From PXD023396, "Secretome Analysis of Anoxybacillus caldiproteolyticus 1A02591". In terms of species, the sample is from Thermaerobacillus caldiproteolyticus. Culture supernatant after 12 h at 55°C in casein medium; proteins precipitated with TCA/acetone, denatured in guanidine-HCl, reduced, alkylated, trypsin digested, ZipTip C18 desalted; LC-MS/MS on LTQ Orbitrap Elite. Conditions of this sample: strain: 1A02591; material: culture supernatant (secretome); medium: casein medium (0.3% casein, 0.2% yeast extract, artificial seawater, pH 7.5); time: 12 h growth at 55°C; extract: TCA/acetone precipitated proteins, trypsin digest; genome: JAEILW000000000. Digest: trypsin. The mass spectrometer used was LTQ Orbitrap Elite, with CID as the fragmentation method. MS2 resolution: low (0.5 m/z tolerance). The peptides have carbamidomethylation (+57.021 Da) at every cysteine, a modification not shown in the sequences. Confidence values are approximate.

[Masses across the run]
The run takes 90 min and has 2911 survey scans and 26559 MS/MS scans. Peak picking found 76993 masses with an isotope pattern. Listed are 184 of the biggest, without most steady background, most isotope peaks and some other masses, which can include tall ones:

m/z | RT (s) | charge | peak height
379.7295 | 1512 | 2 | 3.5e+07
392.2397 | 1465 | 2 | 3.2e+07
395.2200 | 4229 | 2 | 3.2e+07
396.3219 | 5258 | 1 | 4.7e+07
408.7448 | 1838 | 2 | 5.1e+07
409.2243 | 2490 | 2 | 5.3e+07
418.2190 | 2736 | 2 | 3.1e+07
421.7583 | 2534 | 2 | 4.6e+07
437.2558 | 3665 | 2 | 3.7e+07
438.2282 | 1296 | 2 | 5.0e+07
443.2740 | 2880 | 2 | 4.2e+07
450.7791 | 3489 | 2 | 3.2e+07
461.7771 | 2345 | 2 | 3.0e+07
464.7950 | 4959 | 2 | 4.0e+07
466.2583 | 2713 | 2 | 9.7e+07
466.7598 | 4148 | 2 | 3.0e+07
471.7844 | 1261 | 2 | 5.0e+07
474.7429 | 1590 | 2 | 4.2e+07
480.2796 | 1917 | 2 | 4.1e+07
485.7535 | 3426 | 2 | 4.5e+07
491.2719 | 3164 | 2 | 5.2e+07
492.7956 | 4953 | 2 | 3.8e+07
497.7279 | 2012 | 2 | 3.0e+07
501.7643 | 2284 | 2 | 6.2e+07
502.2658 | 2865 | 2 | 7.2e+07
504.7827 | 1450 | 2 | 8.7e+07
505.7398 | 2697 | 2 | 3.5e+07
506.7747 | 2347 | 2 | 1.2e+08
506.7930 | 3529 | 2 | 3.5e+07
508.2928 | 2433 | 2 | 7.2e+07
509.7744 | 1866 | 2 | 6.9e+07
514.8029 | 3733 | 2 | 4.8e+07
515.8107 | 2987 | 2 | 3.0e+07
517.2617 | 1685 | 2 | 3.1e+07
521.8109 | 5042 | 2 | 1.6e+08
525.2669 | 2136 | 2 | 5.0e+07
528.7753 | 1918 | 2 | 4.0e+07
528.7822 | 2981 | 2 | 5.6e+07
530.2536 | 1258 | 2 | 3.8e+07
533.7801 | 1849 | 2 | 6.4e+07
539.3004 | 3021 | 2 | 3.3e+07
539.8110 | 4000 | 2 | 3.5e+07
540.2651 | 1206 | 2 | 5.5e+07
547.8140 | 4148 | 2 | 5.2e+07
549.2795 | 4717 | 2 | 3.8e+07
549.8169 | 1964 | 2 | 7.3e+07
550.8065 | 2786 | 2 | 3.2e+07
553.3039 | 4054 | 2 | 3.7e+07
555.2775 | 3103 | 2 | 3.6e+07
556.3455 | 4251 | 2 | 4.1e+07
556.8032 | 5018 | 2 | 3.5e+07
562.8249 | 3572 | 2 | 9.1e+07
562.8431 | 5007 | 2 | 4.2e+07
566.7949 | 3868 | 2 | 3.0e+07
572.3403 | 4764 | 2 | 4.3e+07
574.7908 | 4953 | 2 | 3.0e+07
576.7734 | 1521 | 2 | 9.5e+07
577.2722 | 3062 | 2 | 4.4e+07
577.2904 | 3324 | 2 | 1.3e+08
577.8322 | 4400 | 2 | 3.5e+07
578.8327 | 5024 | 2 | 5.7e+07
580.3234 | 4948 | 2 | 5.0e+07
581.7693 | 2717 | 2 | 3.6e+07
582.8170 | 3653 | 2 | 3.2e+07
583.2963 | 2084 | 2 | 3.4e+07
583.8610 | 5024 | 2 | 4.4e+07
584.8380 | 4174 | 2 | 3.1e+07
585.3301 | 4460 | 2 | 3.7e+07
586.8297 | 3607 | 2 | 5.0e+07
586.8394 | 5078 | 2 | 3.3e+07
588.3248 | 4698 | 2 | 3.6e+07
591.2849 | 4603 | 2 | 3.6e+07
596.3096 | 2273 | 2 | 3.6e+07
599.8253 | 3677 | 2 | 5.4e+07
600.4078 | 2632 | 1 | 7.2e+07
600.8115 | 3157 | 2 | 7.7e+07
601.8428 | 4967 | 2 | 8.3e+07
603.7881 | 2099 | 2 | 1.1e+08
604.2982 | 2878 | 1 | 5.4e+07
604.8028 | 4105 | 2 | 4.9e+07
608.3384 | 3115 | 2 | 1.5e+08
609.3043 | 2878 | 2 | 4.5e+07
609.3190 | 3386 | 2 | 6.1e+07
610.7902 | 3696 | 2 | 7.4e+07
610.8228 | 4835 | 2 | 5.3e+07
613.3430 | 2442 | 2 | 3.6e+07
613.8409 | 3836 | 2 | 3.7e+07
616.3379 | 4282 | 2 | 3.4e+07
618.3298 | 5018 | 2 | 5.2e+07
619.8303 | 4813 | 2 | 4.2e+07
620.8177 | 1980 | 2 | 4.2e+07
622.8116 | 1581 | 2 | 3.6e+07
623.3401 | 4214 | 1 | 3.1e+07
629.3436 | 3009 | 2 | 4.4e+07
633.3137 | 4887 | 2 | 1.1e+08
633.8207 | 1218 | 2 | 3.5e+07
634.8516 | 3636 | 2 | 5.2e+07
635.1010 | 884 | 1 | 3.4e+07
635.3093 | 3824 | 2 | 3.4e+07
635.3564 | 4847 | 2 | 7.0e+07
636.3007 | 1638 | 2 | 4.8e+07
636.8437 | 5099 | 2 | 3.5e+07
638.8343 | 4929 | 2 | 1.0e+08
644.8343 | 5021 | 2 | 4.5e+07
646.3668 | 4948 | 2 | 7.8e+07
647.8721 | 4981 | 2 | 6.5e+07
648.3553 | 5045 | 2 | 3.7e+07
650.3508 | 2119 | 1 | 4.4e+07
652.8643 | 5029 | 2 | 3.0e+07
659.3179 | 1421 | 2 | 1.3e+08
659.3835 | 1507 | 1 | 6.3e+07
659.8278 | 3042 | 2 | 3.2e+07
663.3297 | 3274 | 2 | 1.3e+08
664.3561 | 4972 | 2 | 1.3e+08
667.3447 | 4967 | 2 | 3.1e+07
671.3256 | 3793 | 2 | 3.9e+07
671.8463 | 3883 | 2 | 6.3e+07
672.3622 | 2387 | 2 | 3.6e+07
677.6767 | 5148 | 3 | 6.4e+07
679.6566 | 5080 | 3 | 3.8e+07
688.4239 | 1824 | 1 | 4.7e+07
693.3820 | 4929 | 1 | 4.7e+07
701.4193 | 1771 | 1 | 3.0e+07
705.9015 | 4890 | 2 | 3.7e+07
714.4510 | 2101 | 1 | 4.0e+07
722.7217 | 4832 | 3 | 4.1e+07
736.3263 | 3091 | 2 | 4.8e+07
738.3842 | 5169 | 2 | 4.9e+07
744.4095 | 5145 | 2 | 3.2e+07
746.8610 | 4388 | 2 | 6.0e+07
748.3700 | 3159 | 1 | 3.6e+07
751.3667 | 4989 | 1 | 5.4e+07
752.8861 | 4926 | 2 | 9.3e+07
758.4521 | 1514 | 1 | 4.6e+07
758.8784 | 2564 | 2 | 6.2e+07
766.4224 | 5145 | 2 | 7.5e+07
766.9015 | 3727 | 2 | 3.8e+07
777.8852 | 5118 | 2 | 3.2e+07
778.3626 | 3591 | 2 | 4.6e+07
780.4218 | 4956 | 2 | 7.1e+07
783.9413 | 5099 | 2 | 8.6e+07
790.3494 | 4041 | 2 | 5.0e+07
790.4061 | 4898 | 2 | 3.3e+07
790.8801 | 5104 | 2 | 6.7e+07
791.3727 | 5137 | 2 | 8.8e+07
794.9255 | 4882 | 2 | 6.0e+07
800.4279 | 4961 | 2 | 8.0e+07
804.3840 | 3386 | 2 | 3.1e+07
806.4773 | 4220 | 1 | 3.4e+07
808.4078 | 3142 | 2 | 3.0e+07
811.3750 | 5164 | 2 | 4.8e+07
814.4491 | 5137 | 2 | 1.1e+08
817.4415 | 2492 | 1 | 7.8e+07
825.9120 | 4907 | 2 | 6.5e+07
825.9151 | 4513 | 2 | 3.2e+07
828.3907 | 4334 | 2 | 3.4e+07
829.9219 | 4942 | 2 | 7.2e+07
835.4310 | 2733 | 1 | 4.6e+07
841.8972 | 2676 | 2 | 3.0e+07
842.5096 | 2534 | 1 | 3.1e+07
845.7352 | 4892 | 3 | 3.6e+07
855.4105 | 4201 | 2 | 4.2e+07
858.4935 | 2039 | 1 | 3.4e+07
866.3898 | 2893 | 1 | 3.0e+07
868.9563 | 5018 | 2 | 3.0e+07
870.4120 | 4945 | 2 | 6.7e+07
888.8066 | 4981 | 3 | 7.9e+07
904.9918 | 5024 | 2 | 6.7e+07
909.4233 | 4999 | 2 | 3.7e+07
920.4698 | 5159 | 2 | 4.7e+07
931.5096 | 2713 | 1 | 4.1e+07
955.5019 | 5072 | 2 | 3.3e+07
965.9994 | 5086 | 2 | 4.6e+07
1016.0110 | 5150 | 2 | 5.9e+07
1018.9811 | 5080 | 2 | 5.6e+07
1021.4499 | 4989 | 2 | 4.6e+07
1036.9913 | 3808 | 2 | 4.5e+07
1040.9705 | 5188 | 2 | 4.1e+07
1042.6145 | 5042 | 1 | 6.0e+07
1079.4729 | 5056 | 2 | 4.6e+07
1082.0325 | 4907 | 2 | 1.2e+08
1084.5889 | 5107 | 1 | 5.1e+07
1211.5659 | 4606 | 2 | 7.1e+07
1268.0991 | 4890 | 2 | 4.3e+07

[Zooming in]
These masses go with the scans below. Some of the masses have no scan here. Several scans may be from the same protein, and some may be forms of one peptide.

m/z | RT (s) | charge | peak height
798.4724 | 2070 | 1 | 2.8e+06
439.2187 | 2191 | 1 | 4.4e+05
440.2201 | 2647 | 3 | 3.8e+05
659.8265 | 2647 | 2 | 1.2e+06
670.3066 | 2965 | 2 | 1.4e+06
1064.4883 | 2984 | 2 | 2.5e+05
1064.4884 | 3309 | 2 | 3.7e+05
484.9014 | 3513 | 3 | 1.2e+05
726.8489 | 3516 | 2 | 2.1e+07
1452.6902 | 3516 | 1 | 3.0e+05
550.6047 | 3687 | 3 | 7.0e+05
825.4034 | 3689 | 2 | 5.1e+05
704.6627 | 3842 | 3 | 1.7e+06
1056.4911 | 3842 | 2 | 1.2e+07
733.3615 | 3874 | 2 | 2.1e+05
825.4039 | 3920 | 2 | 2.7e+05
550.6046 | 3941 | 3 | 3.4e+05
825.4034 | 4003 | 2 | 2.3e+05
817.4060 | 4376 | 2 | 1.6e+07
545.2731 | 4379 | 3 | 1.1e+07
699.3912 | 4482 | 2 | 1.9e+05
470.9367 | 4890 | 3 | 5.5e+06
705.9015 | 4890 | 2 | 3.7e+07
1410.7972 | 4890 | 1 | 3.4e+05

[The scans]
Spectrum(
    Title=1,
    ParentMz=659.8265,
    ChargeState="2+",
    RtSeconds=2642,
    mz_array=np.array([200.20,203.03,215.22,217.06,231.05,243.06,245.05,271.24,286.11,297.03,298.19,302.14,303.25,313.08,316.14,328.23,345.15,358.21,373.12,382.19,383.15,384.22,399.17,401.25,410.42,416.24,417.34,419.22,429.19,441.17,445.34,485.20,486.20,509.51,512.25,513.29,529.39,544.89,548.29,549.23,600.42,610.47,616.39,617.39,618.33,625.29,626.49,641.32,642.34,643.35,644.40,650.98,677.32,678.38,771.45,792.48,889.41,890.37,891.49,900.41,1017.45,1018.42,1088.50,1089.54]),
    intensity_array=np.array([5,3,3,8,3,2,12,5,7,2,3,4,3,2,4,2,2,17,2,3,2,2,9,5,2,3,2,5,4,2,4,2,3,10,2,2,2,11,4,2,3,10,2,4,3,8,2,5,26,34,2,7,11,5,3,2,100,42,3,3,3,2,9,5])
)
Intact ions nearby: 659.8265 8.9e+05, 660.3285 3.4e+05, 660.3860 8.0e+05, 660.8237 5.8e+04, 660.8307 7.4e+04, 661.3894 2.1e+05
ID: VMAKPDEEFPR [secure]
From: acetyl-CoA C-acyltransferase (HNR31_001949, A0A7V9Z701, Thermaerobacillus caldiproteolyticus)
Fragment annotation: a2 203.03, b2 231.05, b3 302.14, y3-H2O 401.25, y3 419.22, y7(2+) 445.34, y8(2+) 509.51, y9(2+) 544.89, y4 548.29, y10(2+) 610.47, b6-NH3 625.29, b6-NH3+i 626.49, b6 642.34, y5 677.32, y5+i 678.38, b7 771.45, y6 792.48, y7 889.41, y7+i 890.37, b8 900.41, y8 1017.45, y8+i 1018.42, y9 1088.50, y9+i 1089.54

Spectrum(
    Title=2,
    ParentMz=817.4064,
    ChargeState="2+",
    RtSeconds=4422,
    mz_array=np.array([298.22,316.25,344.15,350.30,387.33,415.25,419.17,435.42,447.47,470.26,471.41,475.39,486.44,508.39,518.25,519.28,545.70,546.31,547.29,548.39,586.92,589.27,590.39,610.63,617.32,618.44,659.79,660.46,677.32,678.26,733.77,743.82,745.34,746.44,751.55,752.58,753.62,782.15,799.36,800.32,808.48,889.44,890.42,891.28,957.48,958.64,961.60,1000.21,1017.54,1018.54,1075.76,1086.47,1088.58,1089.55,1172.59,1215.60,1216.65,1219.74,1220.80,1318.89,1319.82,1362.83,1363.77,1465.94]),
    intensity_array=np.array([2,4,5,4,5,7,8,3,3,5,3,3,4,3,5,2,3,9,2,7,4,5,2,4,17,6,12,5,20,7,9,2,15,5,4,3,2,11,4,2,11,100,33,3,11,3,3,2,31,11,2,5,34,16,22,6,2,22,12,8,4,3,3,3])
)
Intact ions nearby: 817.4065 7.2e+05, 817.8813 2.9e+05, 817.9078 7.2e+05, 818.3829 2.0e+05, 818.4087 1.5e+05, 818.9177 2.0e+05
Against scan 1, the neutral mass is about 315.16 Da heavier. Recurring here: scan 1's y3, y4, y5, y7, y8 and y9. Moved by the same mass: scan 1's b2 to 546.31 (b5 here), b3 to 617.32 (b6 here), b6 to 957.48 (b9 here), b7 to 1086.47 (b10 here), b8 to 1215.60 (b11 here).
ID: APFVMAKPDEEFPR [secure]
From: acetyl-CoA C-acyltransferase (HNR31_001949, A0A7V9Z701, Thermaerobacillus caldiproteolyticus)
Fragment annotation: b3-H2O 298.22, b3 316.25, a4 387.33, b4 415.25, y3 419.17, a5 518.25, b5 546.31, b5+i 547.29, y4 548.39, a6 589.27, b6 617.32, b6+i 618.44, y11(2+) 659.79, y5 677.32, y5+i 678.26, y12(2+) 733.77, b7 745.34, b7+i 746.44, y13(2+) 782.15, precursor-H2O(2+) 808.48, y7 889.44, y7+i 890.42, b9 957.48, b9+i 958.64, y8 1017.54, y8+i 1018.54, b10 1086.47, y9 1088.58, y9+i 1089.55, b11 1215.60, b11+i 1216.65, y10 1219.74, y10+i 1220.80

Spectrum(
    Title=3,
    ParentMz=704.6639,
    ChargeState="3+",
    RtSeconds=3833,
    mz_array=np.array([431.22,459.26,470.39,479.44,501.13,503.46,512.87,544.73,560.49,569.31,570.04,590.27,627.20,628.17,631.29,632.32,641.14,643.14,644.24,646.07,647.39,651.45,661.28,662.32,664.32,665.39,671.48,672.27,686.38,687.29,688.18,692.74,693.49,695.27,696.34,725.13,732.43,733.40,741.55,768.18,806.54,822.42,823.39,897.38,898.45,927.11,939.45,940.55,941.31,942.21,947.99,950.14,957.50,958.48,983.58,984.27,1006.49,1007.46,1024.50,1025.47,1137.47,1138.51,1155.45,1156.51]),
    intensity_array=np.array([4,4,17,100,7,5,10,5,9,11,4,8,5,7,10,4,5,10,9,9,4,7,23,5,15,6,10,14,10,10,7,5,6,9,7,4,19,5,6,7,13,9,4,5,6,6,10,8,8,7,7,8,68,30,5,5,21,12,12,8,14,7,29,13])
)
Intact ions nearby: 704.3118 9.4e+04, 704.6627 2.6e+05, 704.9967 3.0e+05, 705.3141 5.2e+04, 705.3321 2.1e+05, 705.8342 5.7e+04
ID: LQQMYGTDSMPQTAENVAK [secure]
From: acetyl-CoA C-acyltransferase (HNR31_001949, A0A7V9Z701, Thermaerobacillus caldiproteolyticus)
Fragment annotation: y4 431.22, y9-H2O(2+) 470.39, y9(2+) 479.44, b9(2+) 512.87, y10(2+) 544.73, b10-H2O(2+) 569.31, y6 631.29, y6+i 632.32, y12(2+) 646.07, b5-NH3 647.39, b5 664.32, b5+i 665.39, y7 732.43, y7+i 733.40, y15(2+) 806.54, b7 822.42, b7+i 823.39, b16(2+) 898.45, b17(2+) 947.99, y9 957.50, y9+i 958.48, b18(2+) 983.58, b9 1024.50, b9+i 1025.47, b10-H2O 1137.47, b10 1155.45, b10+i 1156.51

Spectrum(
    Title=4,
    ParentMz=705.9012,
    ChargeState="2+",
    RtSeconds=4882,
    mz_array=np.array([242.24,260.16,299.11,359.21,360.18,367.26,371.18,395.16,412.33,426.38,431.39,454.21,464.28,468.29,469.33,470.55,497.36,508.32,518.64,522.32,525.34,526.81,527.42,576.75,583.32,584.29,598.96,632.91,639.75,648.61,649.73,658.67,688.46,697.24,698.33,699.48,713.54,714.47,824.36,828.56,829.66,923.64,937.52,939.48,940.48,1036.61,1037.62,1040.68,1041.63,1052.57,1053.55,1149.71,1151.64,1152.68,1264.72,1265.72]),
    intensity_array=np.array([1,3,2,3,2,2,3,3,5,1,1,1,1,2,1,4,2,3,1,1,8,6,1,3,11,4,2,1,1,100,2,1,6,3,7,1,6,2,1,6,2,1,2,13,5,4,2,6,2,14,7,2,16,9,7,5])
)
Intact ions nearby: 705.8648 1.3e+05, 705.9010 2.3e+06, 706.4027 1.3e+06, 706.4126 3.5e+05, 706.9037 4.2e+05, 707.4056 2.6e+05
ID: DVRPDDLGAIVIK [secure]
From: acetyl-CoA C-acyltransferase (HNR31_001949, A0A7V9Z701, Thermaerobacillus caldiproteolyticus)
Fragment annotation: y2 260.16, y3 359.21, b3 371.18, b4 468.29, y5-H2O 525.34, b10(2+) 526.81, b5 583.32, b5+i 584.29, y12(2+) 648.61, b6 698.33, b6+i 699.48, y7 713.54, y7+i 714.47, y8 828.56, y8+i 829.66, b9 939.48, b9+i 940.48, y10 1040.68, y10+i 1041.63, b10 1052.57, b10+i 1053.55, b11 1151.64, b11+i 1152.68, b12 1264.72, b12+i 1265.72

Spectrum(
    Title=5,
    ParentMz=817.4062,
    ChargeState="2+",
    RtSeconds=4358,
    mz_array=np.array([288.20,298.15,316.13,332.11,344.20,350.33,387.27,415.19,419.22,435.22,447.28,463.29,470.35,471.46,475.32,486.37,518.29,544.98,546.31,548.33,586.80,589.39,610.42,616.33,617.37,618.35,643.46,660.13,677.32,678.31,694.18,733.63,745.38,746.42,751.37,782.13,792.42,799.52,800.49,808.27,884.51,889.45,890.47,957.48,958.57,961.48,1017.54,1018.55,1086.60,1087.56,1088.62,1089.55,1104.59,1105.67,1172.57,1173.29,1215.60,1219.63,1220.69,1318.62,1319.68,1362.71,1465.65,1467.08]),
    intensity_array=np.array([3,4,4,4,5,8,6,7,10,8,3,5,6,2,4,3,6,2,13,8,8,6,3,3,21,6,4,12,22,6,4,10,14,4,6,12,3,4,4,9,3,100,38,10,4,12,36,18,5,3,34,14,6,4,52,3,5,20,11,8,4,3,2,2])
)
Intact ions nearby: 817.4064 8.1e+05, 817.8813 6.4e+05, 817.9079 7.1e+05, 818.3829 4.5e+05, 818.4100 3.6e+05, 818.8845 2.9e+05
The same precursor as scan 2. Shared peaks include scan 2's y5, y7, y8, y9, y10, y11(2+), y12(2+) and y13(2+).
ID: APFVMAKPDEEFPR [secure]
From: acetyl-CoA C-acyltransferase (HNR31_001949, A0A7V9Z701, Thermaerobacillus caldiproteolyticus)
Fragment annotation: a3 288.20, b3-H2O 298.15, b3 316.13, a4 387.27, b4 415.19, y3 419.22, a5 518.29, y9(2+) 544.98, b5 546.31, y4 548.33, a6 589.39, y10(2+) 610.42, b6 617.37, b6+i 618.35, y11(2+) 660.13, y5 677.32, y5+i 678.31, y12(2+) 733.63, b7 745.38, b7+i 746.42, y13(2+) 782.13, y6 792.42, precursor-H2O(2+) 808.27, y7 889.45, y7+i 890.47, b9 957.48, b9+i 958.57, y8 1017.54, y8+i 1018.55, b10 1086.60, b10+i 1087.56, y9 1088.62, y9+i 1089.55, b11 1215.60, y10 1219.63, y10+i 1220.69, y11 1318.62, y11+i 1319.68, b12 1362.71, y12 1465.65

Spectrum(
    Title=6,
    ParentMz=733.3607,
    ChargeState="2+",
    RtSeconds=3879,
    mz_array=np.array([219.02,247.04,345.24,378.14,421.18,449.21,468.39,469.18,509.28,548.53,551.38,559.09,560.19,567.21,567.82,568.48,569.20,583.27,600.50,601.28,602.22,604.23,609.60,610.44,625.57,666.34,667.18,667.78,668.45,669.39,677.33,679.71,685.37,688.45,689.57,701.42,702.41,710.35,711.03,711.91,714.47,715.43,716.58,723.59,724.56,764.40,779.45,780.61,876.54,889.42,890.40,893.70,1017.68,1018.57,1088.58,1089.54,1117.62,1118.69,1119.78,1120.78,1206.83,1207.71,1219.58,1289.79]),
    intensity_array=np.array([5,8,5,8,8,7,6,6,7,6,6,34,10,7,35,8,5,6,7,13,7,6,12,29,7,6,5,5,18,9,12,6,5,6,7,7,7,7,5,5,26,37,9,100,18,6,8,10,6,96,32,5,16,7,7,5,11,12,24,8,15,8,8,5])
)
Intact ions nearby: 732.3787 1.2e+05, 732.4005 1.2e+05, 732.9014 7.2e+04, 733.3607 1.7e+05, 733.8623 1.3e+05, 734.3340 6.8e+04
Against scan 1, this peptide measures about 147.07 Da heavier. Shared peaks include that scan's y5, y7, y8, y8(2+), y9 and y10(2+). Moved by the same mass: scan 1's b2 to 378.14 (b3 here), b3 to 449.21 (b4 here).
ID: FVMAKPDEEFPR [secure]
From: acetyl-CoA C-acyltransferase (HNR31_001949, A0A7V9Z701, Thermaerobacillus caldiproteolyticus)
Fragment annotation: a2 219.02, b2 247.04, b3 378.14, a4 421.18, b4 449.21, y8(2+) 509.28, y10-H2O(2+) 601.28, y10(2+) 610.44, y5 677.33, y7 889.42, y7+i 890.40, y8 1017.68, y8+i 1018.57, y9 1088.58, y9+i 1089.54, y10 1219.58

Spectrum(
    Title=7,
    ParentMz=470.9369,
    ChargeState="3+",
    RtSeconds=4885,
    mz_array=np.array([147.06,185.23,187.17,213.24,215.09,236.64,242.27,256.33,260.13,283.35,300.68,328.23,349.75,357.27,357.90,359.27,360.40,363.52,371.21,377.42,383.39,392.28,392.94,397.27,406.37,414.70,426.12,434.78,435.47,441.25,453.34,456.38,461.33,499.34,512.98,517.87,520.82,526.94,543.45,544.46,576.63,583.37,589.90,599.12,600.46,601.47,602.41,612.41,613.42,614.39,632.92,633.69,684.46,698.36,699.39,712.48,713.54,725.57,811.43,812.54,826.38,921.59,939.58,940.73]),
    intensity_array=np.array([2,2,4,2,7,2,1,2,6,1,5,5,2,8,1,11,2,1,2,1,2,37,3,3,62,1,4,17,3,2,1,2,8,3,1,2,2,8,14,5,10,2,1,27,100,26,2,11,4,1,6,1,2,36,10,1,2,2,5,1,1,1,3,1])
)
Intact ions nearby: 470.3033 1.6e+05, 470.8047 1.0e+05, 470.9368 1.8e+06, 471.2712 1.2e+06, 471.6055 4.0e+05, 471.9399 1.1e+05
Same neutral mass as scan 4, in a different charge state and at about the same time. Shared peaks include scan 4's b6, b9, b10(2+), y2, y3 and y7.
ID: DVRPDDLGAIVIK [secure]
From: acetyl-CoA C-acyltransferase (HNR31_001949, A0A7V9Z701, Thermaerobacillus caldiproteolyticus)
Fragment annotation: y1 147.06, a2 187.17, b2 215.09, y2 260.13, y6(2+) 300.68, y7(2+) 357.27, y3 359.27, y3+i 360.40, b7-H2O(2+) 397.27, b7(2+) 406.37, b8(2+) 434.78, b9-H2O(2+) 461.33, b10(2+) 526.94, y5 543.45, y5+i 544.46, b11(2+) 576.63, y11(2+) 599.12, y6 600.46, y6+i 601.47, b12(2+) 632.92, b6 698.36, b6+i 699.39, y7 713.54, b7 811.43, b7+i 812.54, b9 939.58, b9+i 940.73

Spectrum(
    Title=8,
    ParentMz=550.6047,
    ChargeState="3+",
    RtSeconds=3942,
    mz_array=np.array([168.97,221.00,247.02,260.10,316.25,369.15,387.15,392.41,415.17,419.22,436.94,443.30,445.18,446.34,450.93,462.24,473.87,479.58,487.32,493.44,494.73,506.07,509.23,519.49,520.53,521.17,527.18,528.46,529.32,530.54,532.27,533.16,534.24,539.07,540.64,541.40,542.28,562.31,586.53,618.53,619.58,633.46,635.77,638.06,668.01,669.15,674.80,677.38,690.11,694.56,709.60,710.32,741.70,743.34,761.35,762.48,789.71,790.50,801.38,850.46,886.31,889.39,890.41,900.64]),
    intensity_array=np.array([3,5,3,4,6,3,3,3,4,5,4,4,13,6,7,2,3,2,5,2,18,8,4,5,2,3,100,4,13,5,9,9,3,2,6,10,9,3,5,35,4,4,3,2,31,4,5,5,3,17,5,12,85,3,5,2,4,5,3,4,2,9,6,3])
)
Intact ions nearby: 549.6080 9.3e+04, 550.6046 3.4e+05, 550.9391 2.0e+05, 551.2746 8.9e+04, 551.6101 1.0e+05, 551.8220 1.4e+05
Compared with scan 2, the neutral mass is about 15.99 Da heavier. Recurring here: scan 2's b3, b4, y3, y5 and y7. Moved by the same mass, divided by the ion's charge: that scan's b5 to 562.31, b7 to 761.35, y11(2+) to 668.01, y12(2+) to 741.70.
ID: APFVM(+15.99)AKPDEEFPR [secure]
From: acetyl-CoA C-acyltransferase (HNR31_001949, A0A7V9Z701, Thermaerobacillus caldiproteolyticus)
Fragment annotation: b2 168.97, b3 316.25, b4 415.17, y3 419.22, y7(2+) 445.18, y12(3+) 494.73, y13(3+) 527.18, b5 562.31, y10(2+) 618.53, y11(2+) 668.01, y5 677.38, y12(2+) 741.70, b7 761.35, b7+i 762.48, y7 889.39, y7+i 890.41

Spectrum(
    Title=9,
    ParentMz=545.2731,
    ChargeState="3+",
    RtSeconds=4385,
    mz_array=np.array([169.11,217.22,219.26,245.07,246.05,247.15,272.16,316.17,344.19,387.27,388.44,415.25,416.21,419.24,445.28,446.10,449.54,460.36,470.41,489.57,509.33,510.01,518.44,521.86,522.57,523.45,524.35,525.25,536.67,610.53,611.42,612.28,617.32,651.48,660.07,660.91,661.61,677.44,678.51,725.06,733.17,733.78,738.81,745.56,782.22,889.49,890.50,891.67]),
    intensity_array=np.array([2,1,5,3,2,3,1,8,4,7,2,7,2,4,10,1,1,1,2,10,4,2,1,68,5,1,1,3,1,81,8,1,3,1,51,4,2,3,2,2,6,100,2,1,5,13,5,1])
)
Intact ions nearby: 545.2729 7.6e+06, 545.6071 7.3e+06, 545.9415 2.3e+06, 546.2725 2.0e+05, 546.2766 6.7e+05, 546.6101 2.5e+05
The same neutral mass as scan 5, at another charge and at about the same time. The peaks in common include that scan's b4, b6, y3, y5, y7, y10(2+), y11(2+) and y12(2+).
ID: APFVMAKPDEEFPR [secure]
From: acetyl-CoA C-acyltransferase (HNR31_001949, A0A7V9Z701, Thermaerobacillus caldiproteolyticus)
Fragment annotation: b3 316.17, a4 387.27, b4 415.25, b4+i 416.21, y3 419.24, y7(2+) 445.28, b9-H2O(2+) 470.41, y12(3+) 489.57, y8(2+) 509.33, y13(3+) 521.86, y10(2+) 610.53, b6 617.32, y11(2+) 660.07, y5 677.44, y5+i 678.51, y12(2+) 733.78, y7 889.49, y7+i 890.50

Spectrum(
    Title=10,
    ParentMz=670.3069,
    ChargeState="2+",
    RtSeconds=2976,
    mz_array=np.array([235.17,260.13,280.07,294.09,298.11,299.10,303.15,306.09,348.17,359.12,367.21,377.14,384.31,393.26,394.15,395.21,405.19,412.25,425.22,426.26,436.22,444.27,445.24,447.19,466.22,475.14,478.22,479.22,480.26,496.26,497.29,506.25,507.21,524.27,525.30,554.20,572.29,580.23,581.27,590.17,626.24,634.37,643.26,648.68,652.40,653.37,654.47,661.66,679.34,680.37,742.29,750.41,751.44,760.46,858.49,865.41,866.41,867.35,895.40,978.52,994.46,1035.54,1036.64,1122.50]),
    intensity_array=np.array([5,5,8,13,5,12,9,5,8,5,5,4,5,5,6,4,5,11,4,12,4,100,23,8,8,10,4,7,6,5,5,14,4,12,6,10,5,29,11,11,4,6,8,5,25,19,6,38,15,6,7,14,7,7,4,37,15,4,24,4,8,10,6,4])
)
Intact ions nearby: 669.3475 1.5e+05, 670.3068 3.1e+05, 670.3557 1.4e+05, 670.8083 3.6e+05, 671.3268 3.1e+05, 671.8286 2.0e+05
ID: CGSGLDAVNYGAR [secure]
From: acetyl-CoA C-acyltransferase (HNR31_001949, A0A7V9Z701, Thermaerobacillus caldiproteolyticus)
Fragment annotation: y3 303.15, a5 447.19, y4 466.22, b5 475.14, b6-H2O 572.29, y5 580.23, y5+i 581.27, b6 590.17, b7-H2O 643.26, precursor-H2O(2+) 661.66, y6 679.34, y6+i 680.37, b8-H2O 742.29, y7 750.41, y7+i 751.44, b8 760.46, y8 865.41, y8+i 866.41, y9 978.52, y10 1035.54, y10+i 1036.64, y11 1122.50

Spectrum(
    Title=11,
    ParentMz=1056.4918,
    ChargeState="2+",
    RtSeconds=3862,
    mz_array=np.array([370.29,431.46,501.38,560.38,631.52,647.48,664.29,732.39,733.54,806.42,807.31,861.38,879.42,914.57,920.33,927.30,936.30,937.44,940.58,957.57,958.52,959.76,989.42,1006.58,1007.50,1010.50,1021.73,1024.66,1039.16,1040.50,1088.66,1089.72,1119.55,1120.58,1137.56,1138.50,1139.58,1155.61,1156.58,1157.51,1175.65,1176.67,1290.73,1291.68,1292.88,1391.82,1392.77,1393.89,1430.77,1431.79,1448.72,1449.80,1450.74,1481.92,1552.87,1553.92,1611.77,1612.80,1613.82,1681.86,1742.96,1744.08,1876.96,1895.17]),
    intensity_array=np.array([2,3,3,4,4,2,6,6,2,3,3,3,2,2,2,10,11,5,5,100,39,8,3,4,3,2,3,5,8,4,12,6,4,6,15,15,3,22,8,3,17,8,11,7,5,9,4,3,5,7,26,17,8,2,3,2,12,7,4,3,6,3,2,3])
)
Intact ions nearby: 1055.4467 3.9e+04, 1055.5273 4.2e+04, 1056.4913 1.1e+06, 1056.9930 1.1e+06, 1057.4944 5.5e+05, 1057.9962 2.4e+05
Same neutral mass as scan 3, in a different charge state and at about the same time. Shared peaks include scan 3's b5, b9, b10, y4, y6, y7, y9 and y15(2+).
ID: LQQMYGTDSMPQTAENVAK [secure]
From: acetyl-CoA C-acyltransferase (HNR31_001949, A0A7V9Z701, Thermaerobacillus caldiproteolyticus)
Fragment annotation: b3 370.29, y4 431.46, b4 501.38, y5 560.38, y6 631.52, b5-NH3 647.48, b5 664.29, y7 732.39, y7+i 733.54, y15(2+) 806.42, b8-NH3 920.33, y17-H2O(2+) 927.30, y17(2+) 936.30, y9-NH3 940.58, y9 957.57, y9+i 958.52, b9-H2O 1006.58, b9 1024.66, y10 1088.66, y10+i 1089.72, b10-H2O 1137.56, b10-NH3 1138.50, b10-NH3+i 1139.58, b10 1155.61, b10+i 1156.58, y11 1175.65, y11+i 1176.67, y12 1290.73, y12+i 1291.68, y13 1391.82, y13+i 1392.77, y14-H2O 1430.77, y14-NH3 1431.79, y14 1448.72, y14+i 1449.80, b14 1552.87, b14+i 1553.92, y15 1611.77, y15+i 1612.80, b15 1681.86, y16 1742.96, y16+i 1744.08, b17-H2O 1876.96

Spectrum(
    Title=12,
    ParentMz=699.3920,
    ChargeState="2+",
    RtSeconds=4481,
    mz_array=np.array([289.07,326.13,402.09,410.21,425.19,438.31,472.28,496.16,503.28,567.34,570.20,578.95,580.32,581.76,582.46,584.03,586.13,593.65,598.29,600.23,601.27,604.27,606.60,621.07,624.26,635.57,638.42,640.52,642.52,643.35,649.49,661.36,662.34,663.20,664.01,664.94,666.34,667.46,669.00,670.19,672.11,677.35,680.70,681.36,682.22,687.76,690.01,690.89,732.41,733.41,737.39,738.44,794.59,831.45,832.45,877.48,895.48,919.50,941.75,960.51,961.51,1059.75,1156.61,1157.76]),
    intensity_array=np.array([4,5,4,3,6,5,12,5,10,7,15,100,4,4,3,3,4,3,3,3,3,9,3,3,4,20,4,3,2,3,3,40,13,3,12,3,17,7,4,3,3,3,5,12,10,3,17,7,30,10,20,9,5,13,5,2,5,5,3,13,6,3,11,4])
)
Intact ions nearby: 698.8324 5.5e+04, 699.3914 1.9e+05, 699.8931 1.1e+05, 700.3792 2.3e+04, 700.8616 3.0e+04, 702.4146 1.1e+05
ID: AGLPVEVAGTTINR [secure]
From: acetyl-CoA C-acyltransferase (HNR31_001949, A0A7V9Z701, Thermaerobacillus caldiproteolyticus)
Fragment annotation: y2 289.07, y3 402.09, a5 410.21, b5 438.31, y4 503.28, b6 567.34, y11(2+) 578.95, y5 604.27, y12(2+) 635.57, a7 638.42, y6-H2O 643.35, y6 661.36, y6+i 662.34, y13(2+) 664.01, b7 666.34, b7+i 667.46, y7 732.41, y7+i 733.41, b8 737.39, b8+i 738.44, y8 831.45, y8+i 832.45, b10-H2O 877.48, b10 895.48, y9 960.51, y9+i 961.51, y11 1156.61, y11+i 1157.76

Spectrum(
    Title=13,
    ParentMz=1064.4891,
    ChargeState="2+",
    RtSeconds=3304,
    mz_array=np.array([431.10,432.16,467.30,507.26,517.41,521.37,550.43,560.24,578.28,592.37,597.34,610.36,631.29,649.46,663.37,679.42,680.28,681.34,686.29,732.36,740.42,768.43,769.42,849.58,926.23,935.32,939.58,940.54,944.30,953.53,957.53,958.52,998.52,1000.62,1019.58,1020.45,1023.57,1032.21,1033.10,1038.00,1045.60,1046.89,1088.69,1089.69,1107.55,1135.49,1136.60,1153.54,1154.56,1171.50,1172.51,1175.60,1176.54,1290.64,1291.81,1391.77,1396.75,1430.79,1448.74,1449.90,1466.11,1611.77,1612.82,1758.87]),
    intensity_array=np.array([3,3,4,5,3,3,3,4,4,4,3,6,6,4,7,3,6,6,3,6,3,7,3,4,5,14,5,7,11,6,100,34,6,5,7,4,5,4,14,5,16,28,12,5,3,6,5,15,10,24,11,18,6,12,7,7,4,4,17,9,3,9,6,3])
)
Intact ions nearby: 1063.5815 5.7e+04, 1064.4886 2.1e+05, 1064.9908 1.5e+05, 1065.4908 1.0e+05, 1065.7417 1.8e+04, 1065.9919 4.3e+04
Compared with scan 3, this peptide measures about 15.99 Da heavier. The peaks in common include that scan's y6, y7 and y9. Moved by the same mass: scan 3's b5 to 680.28, b10 to 1171.50.
ID: LQQM(+15.99)YGTDSMPQTAENVAK [secure]
From: acetyl-CoA C-acyltransferase (HNR31_001949, A0A7V9Z701, Thermaerobacillus caldiproteolyticus)
Fragment annotation: b4 517.41, y5 560.24, y6 631.29, b5-NH3 663.37, b5 680.28, y7 732.36, b8-H2O or y17-H2O(2+) 935.32, y9-H2O 939.58, y9-NH3 940.54, y17(2+) 944.30, b8 953.53, y9 957.53, y9+i 958.52, b9-NH3 1023.57, y10 1088.69, y10+i 1089.69, b10-H2O 1153.54, b10-H2O+i 1154.56, b10 1171.50, b10+i 1172.51, y11 1175.60, y11+i 1176.54, y12 1290.64, y12+i 1291.81, y13 1391.77, b12 1396.75, y14-H2O 1430.79, y14 1448.74, y14+i 1449.90, y15 1611.77, y15+i 1612.82, y16 1758.87

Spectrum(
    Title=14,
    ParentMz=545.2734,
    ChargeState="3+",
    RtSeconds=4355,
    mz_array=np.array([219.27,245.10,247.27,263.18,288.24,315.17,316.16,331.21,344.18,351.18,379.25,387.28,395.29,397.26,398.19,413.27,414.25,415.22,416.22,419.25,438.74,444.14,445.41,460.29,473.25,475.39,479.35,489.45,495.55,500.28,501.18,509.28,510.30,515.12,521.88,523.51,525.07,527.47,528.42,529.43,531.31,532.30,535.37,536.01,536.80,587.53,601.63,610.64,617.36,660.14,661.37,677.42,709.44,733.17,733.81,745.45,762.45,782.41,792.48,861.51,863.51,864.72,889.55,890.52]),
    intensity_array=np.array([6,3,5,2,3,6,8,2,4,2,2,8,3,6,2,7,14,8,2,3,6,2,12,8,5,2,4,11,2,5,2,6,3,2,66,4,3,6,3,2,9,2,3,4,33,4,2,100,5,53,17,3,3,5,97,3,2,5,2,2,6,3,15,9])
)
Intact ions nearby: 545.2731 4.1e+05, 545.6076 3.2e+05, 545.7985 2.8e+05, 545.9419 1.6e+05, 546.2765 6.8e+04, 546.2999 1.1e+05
The same neutral mass as scan 2, at another charge. Recurring here: scan 2's b3, b6, b7, y3, y5, y7, y11(2+) and y12(2+).
ID: APFVMAKPDEEFPR [secure]
From: acetyl-CoA C-acyltransferase (HNR31_001949, A0A7V9Z701, Thermaerobacillus caldiproteolyticus)
Fragment annotation: b3 316.16, a4 387.28, y3 419.25, y7(2+) 445.41, y12(3+) 489.45, y13(3+) 521.88, y4-NH3 531.31, y4-NH3+i 532.30, y10(2+) 610.64, b6 617.36, y11(2+) 660.14, y5 677.42, y12(2+) 733.81, b7 745.45, y6 792.48, y7 889.55, y7+i 890.52

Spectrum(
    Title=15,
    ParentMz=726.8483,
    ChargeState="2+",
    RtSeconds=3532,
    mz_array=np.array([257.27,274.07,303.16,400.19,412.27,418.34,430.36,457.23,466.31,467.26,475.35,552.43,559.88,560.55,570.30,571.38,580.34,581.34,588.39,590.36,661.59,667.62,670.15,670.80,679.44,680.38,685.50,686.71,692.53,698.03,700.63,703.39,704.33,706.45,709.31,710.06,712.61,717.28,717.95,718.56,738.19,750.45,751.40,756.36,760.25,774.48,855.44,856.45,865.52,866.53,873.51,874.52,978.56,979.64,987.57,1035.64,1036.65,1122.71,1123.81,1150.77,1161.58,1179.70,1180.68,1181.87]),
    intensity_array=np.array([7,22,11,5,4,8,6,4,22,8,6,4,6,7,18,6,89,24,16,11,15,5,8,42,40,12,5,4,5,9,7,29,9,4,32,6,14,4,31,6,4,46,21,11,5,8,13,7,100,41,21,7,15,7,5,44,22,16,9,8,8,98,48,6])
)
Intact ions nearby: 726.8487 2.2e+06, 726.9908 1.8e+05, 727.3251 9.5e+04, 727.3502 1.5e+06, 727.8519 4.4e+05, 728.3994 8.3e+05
Relative to scan 10, this peptide measures about 113.08 Da heavier. The peaks in common include that scan's y4, y5, y6, y7, y8, y9, y10 and y11. Moved by the same mass: that scan's b5 to 588.39 (b6 here), b6 to 703.39 (b7 here), b8 to 873.51 (b9 here).
ID: LCGSGLDAVNYGAR [secure]
From: acetyl-CoA C-acyltransferase (HNR31_001949, A0A7V9Z701, Thermaerobacillus caldiproteolyticus)
Fragment annotation: b2 274.07, y3 or a3 303.16, b4-H2O 400.19, b4 418.34, b5-H2O 457.23, y4 466.31, y4+i 467.26, b5 475.35, b6-H2O 570.30, y5 580.34, y5+i 581.34, b6 588.39, y12(2+) 590.36, y13(2+) 670.80, y6 679.44, y6+i 680.38, b7-H2O 685.50, b7 703.39, b7+i 704.33, precursor-H2O(2+) 717.95, y7 750.45, y7+i 751.40, b8-H2O 756.36, b8 774.48, b9-H2O 855.44, b9-H2O+i 856.45, y8 865.52, y8+i 866.53, b9 873.51, b9+i 874.52, y9 978.56, y9+i 979.64, b10 987.57, y10 1035.64, y10+i 1036.65, y11 1122.71, y11+i 1123.81, y12-H2O 1161.58, y12 1179.70, y12+i 1180.68

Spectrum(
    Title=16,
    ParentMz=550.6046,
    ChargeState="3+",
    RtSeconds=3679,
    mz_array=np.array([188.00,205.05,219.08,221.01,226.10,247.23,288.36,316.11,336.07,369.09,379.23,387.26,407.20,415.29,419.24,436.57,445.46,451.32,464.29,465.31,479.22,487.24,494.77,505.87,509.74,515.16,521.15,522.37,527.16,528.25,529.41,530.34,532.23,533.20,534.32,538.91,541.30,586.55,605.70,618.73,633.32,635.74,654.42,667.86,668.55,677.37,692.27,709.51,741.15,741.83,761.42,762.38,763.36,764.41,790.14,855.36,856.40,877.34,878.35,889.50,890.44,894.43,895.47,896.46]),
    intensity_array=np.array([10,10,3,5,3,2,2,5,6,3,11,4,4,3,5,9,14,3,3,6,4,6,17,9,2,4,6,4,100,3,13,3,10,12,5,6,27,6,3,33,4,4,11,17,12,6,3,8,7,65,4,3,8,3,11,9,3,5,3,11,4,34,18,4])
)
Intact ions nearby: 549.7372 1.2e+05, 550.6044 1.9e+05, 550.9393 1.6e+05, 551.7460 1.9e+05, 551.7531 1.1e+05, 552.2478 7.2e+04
Same precursor as scan 8, but 4 min earlier. Shared peaks include scan 8's y5, y7, y7(2+), y10(2+), y11(2+), y12(2+), y12(3+) and y13(3+).
ID: APFVM(+15.99)AKPDEEFPR [secure]
From: acetyl-CoA C-acyltransferase (HNR31_001949, A0A7V9Z701, Thermaerobacillus caldiproteolyticus)
Fragment annotation: b3 316.11, b4 415.29, y3 419.24, y7(2+) 445.46, b9(2+) 487.24, y12(3+) 494.77, y13(3+) 527.16, y10(2+) 618.73, b6 633.32, y11(2+) 667.86, y5 677.37, y12(2+) 741.83, b7 761.42, b7+i 762.38, y13(2+) 790.14, y7 889.50, y7+i 890.44

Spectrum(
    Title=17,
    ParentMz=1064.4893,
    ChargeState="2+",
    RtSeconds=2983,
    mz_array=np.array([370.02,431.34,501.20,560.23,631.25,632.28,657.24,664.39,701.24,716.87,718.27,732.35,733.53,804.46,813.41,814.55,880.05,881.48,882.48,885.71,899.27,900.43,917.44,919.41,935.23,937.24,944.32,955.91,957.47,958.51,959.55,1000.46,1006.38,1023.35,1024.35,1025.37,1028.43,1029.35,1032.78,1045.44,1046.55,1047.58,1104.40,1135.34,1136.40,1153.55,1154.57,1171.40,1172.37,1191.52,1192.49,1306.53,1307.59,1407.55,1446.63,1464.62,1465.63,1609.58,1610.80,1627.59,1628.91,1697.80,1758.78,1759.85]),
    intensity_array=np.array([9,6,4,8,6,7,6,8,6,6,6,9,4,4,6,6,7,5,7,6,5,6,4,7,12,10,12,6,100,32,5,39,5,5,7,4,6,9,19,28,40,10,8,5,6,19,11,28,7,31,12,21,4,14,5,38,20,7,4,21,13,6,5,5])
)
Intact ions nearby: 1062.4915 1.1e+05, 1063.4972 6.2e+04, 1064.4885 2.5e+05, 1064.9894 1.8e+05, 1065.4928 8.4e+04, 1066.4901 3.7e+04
Same precursor as scan 13, but 5 min earlier. A modification may sit on another residue here, which would move the fragments between the two sites. The peaks in common include scan 13's b10, y5, y6, y7, y9, y16 and y17(2+).
ID: LQQMYGTDSM(+15.99)PQTAENVAK [secure]
From: acetyl-CoA C-acyltransferase (HNR31_001949, A0A7V9Z701, Thermaerobacillus caldiproteolyticus)
Fragment annotation: b3 370.02, y4 431.34, b4 501.20, y5 560.23, y6 631.25, b5 664.39, y7 732.35, y7+i 733.53, y16(2+) 880.05, b8-H2O 919.41, b8 937.24, y17(2+) 944.32, y9 957.47, y9+i 958.51, b9-H2O 1006.38, b9 1024.35, b9+i 1025.37, y10 1104.40, b10-H2O 1153.55, b10-H2O+i 1154.57, b10 1171.40, b10+i 1172.37, y11 1191.52, y11+i 1192.49, y12 1306.53, y12+i 1307.59, y13 1407.55, y14-H2O 1446.63, y14 1464.62, y14+i 1465.63, y15-H2O 1609.58, y15 1627.59, y16 1758.78, y16+i 1759.85

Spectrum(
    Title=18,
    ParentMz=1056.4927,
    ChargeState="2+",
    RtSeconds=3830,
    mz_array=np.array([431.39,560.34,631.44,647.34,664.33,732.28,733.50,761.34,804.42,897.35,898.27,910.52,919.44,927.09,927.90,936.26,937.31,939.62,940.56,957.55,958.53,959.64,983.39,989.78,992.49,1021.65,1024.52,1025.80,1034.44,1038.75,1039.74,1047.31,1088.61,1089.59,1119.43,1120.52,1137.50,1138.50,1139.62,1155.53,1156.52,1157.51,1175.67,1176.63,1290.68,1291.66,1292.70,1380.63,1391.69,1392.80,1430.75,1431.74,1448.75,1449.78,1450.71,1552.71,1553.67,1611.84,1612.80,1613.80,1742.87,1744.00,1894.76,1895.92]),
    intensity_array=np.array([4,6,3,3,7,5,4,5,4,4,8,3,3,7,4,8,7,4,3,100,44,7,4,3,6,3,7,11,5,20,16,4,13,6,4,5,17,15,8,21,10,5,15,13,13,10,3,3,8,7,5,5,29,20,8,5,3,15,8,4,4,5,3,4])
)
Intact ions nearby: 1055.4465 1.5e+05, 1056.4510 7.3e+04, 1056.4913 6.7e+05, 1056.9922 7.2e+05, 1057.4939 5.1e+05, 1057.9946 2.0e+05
Same neutral mass as scan 3, at another charge and at about the same time. Shared peaks include that scan's b5, b9, b10, y4, y6 and y9.
ID: LQQMYGTDSMPQTAENVAK [secure]
From: acetyl-CoA C-acyltransferase (HNR31_001949, A0A7V9Z701, Thermaerobacillus caldiproteolyticus)
Fragment annotation: y4 431.39, y5 560.34, y6 631.44, b5-NH3 647.34, b5 664.33, b7-H2O 804.42, b8-H2O 919.44, y17(2+) 936.26, y9-H2O 939.62, y9 957.55, y9+i 958.53, b9 1024.52, y10 1088.61, y10+i 1089.59, b10-H2O 1137.50, b10 1155.53, b10+i 1156.52, y11 1175.67, y11+i 1176.63, y12 1290.68, y12+i 1291.66, b12 1380.63, y13 1391.69, y13+i 1392.80, y14-H2O 1430.75, y14 1448.75, y14+i 1449.78, b14 1552.71, b14+i 1553.67, y15 1611.84, y15+i 1612.80, y16 1742.87, y16+i 1744.00, b17 1894.76, b17+i 1895.92

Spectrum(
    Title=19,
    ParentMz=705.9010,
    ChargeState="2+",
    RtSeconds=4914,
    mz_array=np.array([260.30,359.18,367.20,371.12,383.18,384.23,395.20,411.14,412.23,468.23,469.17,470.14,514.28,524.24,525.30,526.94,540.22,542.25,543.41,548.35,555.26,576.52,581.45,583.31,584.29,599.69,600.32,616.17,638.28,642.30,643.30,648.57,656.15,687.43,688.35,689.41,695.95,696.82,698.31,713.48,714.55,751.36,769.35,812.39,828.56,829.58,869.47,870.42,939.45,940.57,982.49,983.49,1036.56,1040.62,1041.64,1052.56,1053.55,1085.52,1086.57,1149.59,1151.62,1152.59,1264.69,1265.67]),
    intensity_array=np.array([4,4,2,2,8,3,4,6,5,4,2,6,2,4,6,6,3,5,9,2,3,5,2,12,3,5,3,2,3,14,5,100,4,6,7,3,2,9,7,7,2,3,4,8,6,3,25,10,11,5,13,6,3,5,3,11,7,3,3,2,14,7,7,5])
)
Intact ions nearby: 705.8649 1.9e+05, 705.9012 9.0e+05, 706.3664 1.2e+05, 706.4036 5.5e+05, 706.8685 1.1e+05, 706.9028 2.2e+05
The same precursor as scan 4. The peaks in common include scan 4's b11, b12, y2, y3, y7, y8, y10 and y12(2+).
ID: DVRPDDLGAIVIK [secure]
From: acetyl-CoA C-acyltransferase (HNR31_001949, A0A7V9Z701, Thermaerobacillus caldiproteolyticus)
Fragment annotation: y2 260.30, y3 359.18, b3 371.12, b4 468.23, y5-H2O 525.30, y5 543.41, a5 555.26, b5 583.31, b5+i 584.29, y6 600.32, y12(2+) 648.57, precursor-H2O(2+) 696.82, b6 698.31, y7 713.48, y7+i 714.55, y8 828.56, y8+i 829.58, b9 939.45, b9+i 940.57, y10 1040.62, y10+i 1041.64, b10 1052.56, b10+i 1053.55, b11 1151.62, b11+i 1152.59, b12 1264.69, b12+i 1265.67

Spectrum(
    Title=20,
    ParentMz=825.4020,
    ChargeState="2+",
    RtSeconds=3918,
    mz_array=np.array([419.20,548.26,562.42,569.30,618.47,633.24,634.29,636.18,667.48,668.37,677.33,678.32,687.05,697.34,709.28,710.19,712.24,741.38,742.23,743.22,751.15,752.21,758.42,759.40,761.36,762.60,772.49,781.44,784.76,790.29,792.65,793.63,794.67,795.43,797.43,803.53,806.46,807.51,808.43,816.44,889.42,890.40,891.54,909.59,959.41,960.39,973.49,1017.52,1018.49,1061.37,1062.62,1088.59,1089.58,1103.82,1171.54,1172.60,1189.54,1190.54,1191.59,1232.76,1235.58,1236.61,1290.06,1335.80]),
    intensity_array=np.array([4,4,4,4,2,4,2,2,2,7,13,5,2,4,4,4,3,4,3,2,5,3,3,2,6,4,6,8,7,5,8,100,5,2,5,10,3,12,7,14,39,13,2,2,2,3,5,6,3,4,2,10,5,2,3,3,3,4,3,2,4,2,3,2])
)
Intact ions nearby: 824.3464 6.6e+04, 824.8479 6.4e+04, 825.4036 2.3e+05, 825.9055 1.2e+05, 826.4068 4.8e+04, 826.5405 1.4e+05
The same neutral mass as scan 16, in a different charge state, but 4 min later. Shared peaks include scan 16's b6, b7, y3, y5, y7 and y12(2+).
ID: APFVM(+15.99)AKPDEEFPR [secure]
From: acetyl-CoA C-acyltransferase (HNR31_001949, A0A7V9Z701, Thermaerobacillus caldiproteolyticus)
Fragment annotation: y3 419.20, y4 548.26, b5 562.42, b6 633.24, y5 677.33, y5+i 678.32, y12(2+) 741.38, b7 761.36, precursor-H2O(2+) 816.44, y7 889.42, y7+i 890.40, b9 973.49, y8 1017.52, y8+i 1018.49, y9 1088.59, y9+i 1089.58, y10 1235.58, y10+i 1236.61

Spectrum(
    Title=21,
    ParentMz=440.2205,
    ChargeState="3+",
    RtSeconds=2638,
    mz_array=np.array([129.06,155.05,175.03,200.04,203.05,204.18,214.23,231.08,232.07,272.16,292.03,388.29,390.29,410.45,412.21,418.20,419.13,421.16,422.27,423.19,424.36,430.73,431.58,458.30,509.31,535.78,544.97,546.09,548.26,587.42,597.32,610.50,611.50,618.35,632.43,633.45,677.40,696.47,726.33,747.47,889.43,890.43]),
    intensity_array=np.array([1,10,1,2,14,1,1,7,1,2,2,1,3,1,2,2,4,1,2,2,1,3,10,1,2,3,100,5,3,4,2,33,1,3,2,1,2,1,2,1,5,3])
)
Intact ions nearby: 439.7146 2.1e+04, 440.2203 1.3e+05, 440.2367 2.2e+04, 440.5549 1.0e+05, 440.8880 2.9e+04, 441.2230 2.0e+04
Same neutral mass as scan 1, in a different charge state and at about the same time. Shared peaks include scan 1's b2, y3, y4, y7, y9(2+) and y10(2+).
ID: VMAKPDEEFPR [secure]
From: acetyl-CoA C-acyltransferase (HNR31_001949, A0A7V9Z701, Thermaerobacillus caldiproteolyticus)
Fragment annotation: a2 203.05, b2 231.08, b4-H2O 412.21, y3 419.13, y9-H2O(2+) 535.78, y9(2+) 544.97, y4 548.26, y10(2+) 610.50, y7 889.43, y7+i 890.43

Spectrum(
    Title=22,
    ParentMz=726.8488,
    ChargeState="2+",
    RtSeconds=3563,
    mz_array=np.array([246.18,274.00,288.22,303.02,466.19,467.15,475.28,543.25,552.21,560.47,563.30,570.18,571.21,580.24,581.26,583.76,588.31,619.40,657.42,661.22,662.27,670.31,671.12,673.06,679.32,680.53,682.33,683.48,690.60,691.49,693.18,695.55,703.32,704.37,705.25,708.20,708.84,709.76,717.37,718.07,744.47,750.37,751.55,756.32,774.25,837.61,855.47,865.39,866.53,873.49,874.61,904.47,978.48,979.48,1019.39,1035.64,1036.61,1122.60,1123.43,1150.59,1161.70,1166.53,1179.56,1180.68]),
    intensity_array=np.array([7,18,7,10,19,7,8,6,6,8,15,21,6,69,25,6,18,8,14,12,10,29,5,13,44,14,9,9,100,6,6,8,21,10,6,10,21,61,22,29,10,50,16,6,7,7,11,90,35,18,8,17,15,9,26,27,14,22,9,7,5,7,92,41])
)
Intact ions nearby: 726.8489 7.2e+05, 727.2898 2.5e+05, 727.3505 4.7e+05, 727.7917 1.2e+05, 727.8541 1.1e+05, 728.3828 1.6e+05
The same precursor as scan 15. The peaks in common include scan 15's y6, y7, y8, y9, y10, y11, y12 and y13(2+).
ID: LCGSGLDAVNYGAR [secure]
From: acetyl-CoA C-acyltransferase (HNR31_001949, A0A7V9Z701, Thermaerobacillus caldiproteolyticus)
Fragment annotation: b2 274.00, y3 or a3 303.02, y4 466.19, y4+i 467.15, b5 475.28, y5-NH3 563.30, b6-H2O 570.18, y5 580.24, y5+i 581.26, b6 588.31, y13(2+) 670.31, y6 679.32, b7 703.32, b7+i 704.37, precursor-H2O(2+) 718.07, y7 750.37, y7+i 751.55, b8-H2O 756.32, b8 774.25, b9-H2O 855.47, y8 865.39, y8+i 866.53, b9 873.49, b9+i 874.61, y9 978.48, y9+i 979.48, y10 1035.64, y10+i 1036.61, y11 1122.60, y11+i 1123.43, b11 1150.59, y12-H2O 1161.70, y12 1179.56, y12+i 1180.68

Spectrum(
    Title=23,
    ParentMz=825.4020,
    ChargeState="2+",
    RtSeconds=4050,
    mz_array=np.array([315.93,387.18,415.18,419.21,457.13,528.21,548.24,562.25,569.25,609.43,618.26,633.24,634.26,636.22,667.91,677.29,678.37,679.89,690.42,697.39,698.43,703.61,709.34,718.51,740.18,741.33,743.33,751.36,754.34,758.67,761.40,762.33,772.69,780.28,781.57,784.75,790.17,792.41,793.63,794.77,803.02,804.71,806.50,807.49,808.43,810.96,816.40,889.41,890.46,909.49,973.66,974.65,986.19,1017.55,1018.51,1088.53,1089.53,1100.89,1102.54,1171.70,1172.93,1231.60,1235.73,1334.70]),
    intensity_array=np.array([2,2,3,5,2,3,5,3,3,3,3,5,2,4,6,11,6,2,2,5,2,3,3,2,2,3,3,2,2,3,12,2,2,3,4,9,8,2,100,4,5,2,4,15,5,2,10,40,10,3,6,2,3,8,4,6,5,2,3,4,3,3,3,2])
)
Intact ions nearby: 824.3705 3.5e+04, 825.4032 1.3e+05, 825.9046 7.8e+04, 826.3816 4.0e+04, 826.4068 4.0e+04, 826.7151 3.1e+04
The same precursor as scan 20, but 2 min later. The peaks in common include scan 20's b7, y3, y4, y5, y7, y8, y9 and y12(2+).
ID: APFVM(+15.99)AKPDEEFPR [secure]
From: acetyl-CoA C-acyltransferase (HNR31_001949, A0A7V9Z701, Thermaerobacillus caldiproteolyticus)
Fragment annotation: b4 415.18, y3 419.21, y4 548.24, b5 562.25, y10(2+) 618.26, b6 633.24, b6+i 634.26, y11(2+) 667.91, y5 677.29, y5+i 678.37, y12(2+) 741.33, b7-H2O 743.33, b7 761.40, b7+i 762.33, y6 792.41, precursor-H2O(2+) 816.40, y7 889.41, y7+i 890.46, y8 1017.55, y8+i 1018.51, y9 1088.53, b10 1102.54, b11 1231.60

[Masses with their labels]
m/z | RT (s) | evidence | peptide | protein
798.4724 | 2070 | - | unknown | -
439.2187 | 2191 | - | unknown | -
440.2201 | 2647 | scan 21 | VMAKPDEEFPR | acetyl-CoA C-acyltransferase (A0A7V9Z701)
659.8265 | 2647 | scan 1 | VMAKPDEEFPR | acetyl-CoA C-acyltransferase (A0A7V9Z701)
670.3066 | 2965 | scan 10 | CGSGLDAVNYGAR | acetyl-CoA C-acyltransferase (A0A7V9Z701)
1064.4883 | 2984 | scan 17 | LQQMYGTDSM(+15.99)PQTAENVAK | acetyl-CoA C-acyltransferase (A0A7V9Z701)
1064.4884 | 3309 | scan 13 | LQQM(+15.99)YGTDSMPQTAENVAK | acetyl-CoA C-acyltransferase (A0A7V9Z701)
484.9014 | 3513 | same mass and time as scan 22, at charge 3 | LCGSGLDAVNYGAR | acetyl-CoA C-acyltransferase (A0A7V9Z701)
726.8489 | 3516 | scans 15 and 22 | LCGSGLDAVNYGAR | acetyl-CoA C-acyltransferase (A0A7V9Z701)
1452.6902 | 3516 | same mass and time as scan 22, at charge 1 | LCGSGLDAVNYGAR | acetyl-CoA C-acyltransferase (A0A7V9Z701)
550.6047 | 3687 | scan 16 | APFVM(+15.99)AKPDEEFPR | acetyl-CoA C-acyltransferase (A0A7V9Z701)
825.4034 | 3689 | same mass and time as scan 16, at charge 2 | APFVM(+15.99)AKPDEEFPR | acetyl-CoA C-acyltransferase (A0A7V9Z701)
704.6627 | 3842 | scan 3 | LQQMYGTDSMPQTAENVAK | acetyl-CoA C-acyltransferase (A0A7V9Z701)
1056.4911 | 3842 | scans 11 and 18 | LQQMYGTDSMPQTAENVAK | acetyl-CoA C-acyltransferase (A0A7V9Z701)
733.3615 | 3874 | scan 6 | FVMAKPDEEFPR | acetyl-CoA C-acyltransferase (A0A7V9Z701)
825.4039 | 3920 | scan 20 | APFVM(+15.99)AKPDEEFPR | acetyl-CoA C-acyltransferase (A0A7V9Z701)
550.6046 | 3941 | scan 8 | APFVM(+15.99)AKPDEEFPR | acetyl-CoA C-acyltransferase (A0A7V9Z701)
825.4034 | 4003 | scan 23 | APFVM(+15.99)AKPDEEFPR | acetyl-CoA C-acyltransferase (A0A7V9Z701)
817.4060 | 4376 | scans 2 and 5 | APFVMAKPDEEFPR | acetyl-CoA C-acyltransferase (A0A7V9Z701)
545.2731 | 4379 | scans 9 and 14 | APFVMAKPDEEFPR | acetyl-CoA C-acyltransferase (A0A7V9Z701)
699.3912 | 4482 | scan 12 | AGLPVEVAGTTINR | acetyl-CoA C-acyltransferase (A0A7V9Z701)
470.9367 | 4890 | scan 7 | DVRPDDLGAIVIK | acetyl-CoA C-acyltransferase (A0A7V9Z701)
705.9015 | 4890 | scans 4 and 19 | DVRPDDLGAIVIK | acetyl-CoA C-acyltransferase (A0A7V9Z701)
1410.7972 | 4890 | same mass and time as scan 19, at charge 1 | DVRPDDLGAIVIK | acetyl-CoA C-acyltransferase (A0A7V9Z701)

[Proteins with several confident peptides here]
- Scans 1, 2, 3, 4, 5, 6, 7, 8, 9, 10, 11, 12, 13, 14, 15, 16, 17, 18, 19, 20, 21, 22 and 23: 8 peptides of acetyl-CoA C-acyltransferase (HNR31_001949, A0A7V9Z701, Thermaerobacillus caldiproteolyticus). These scans cover residues 23-35, 75-102, 123-136 and 155-173 of its 401 residues.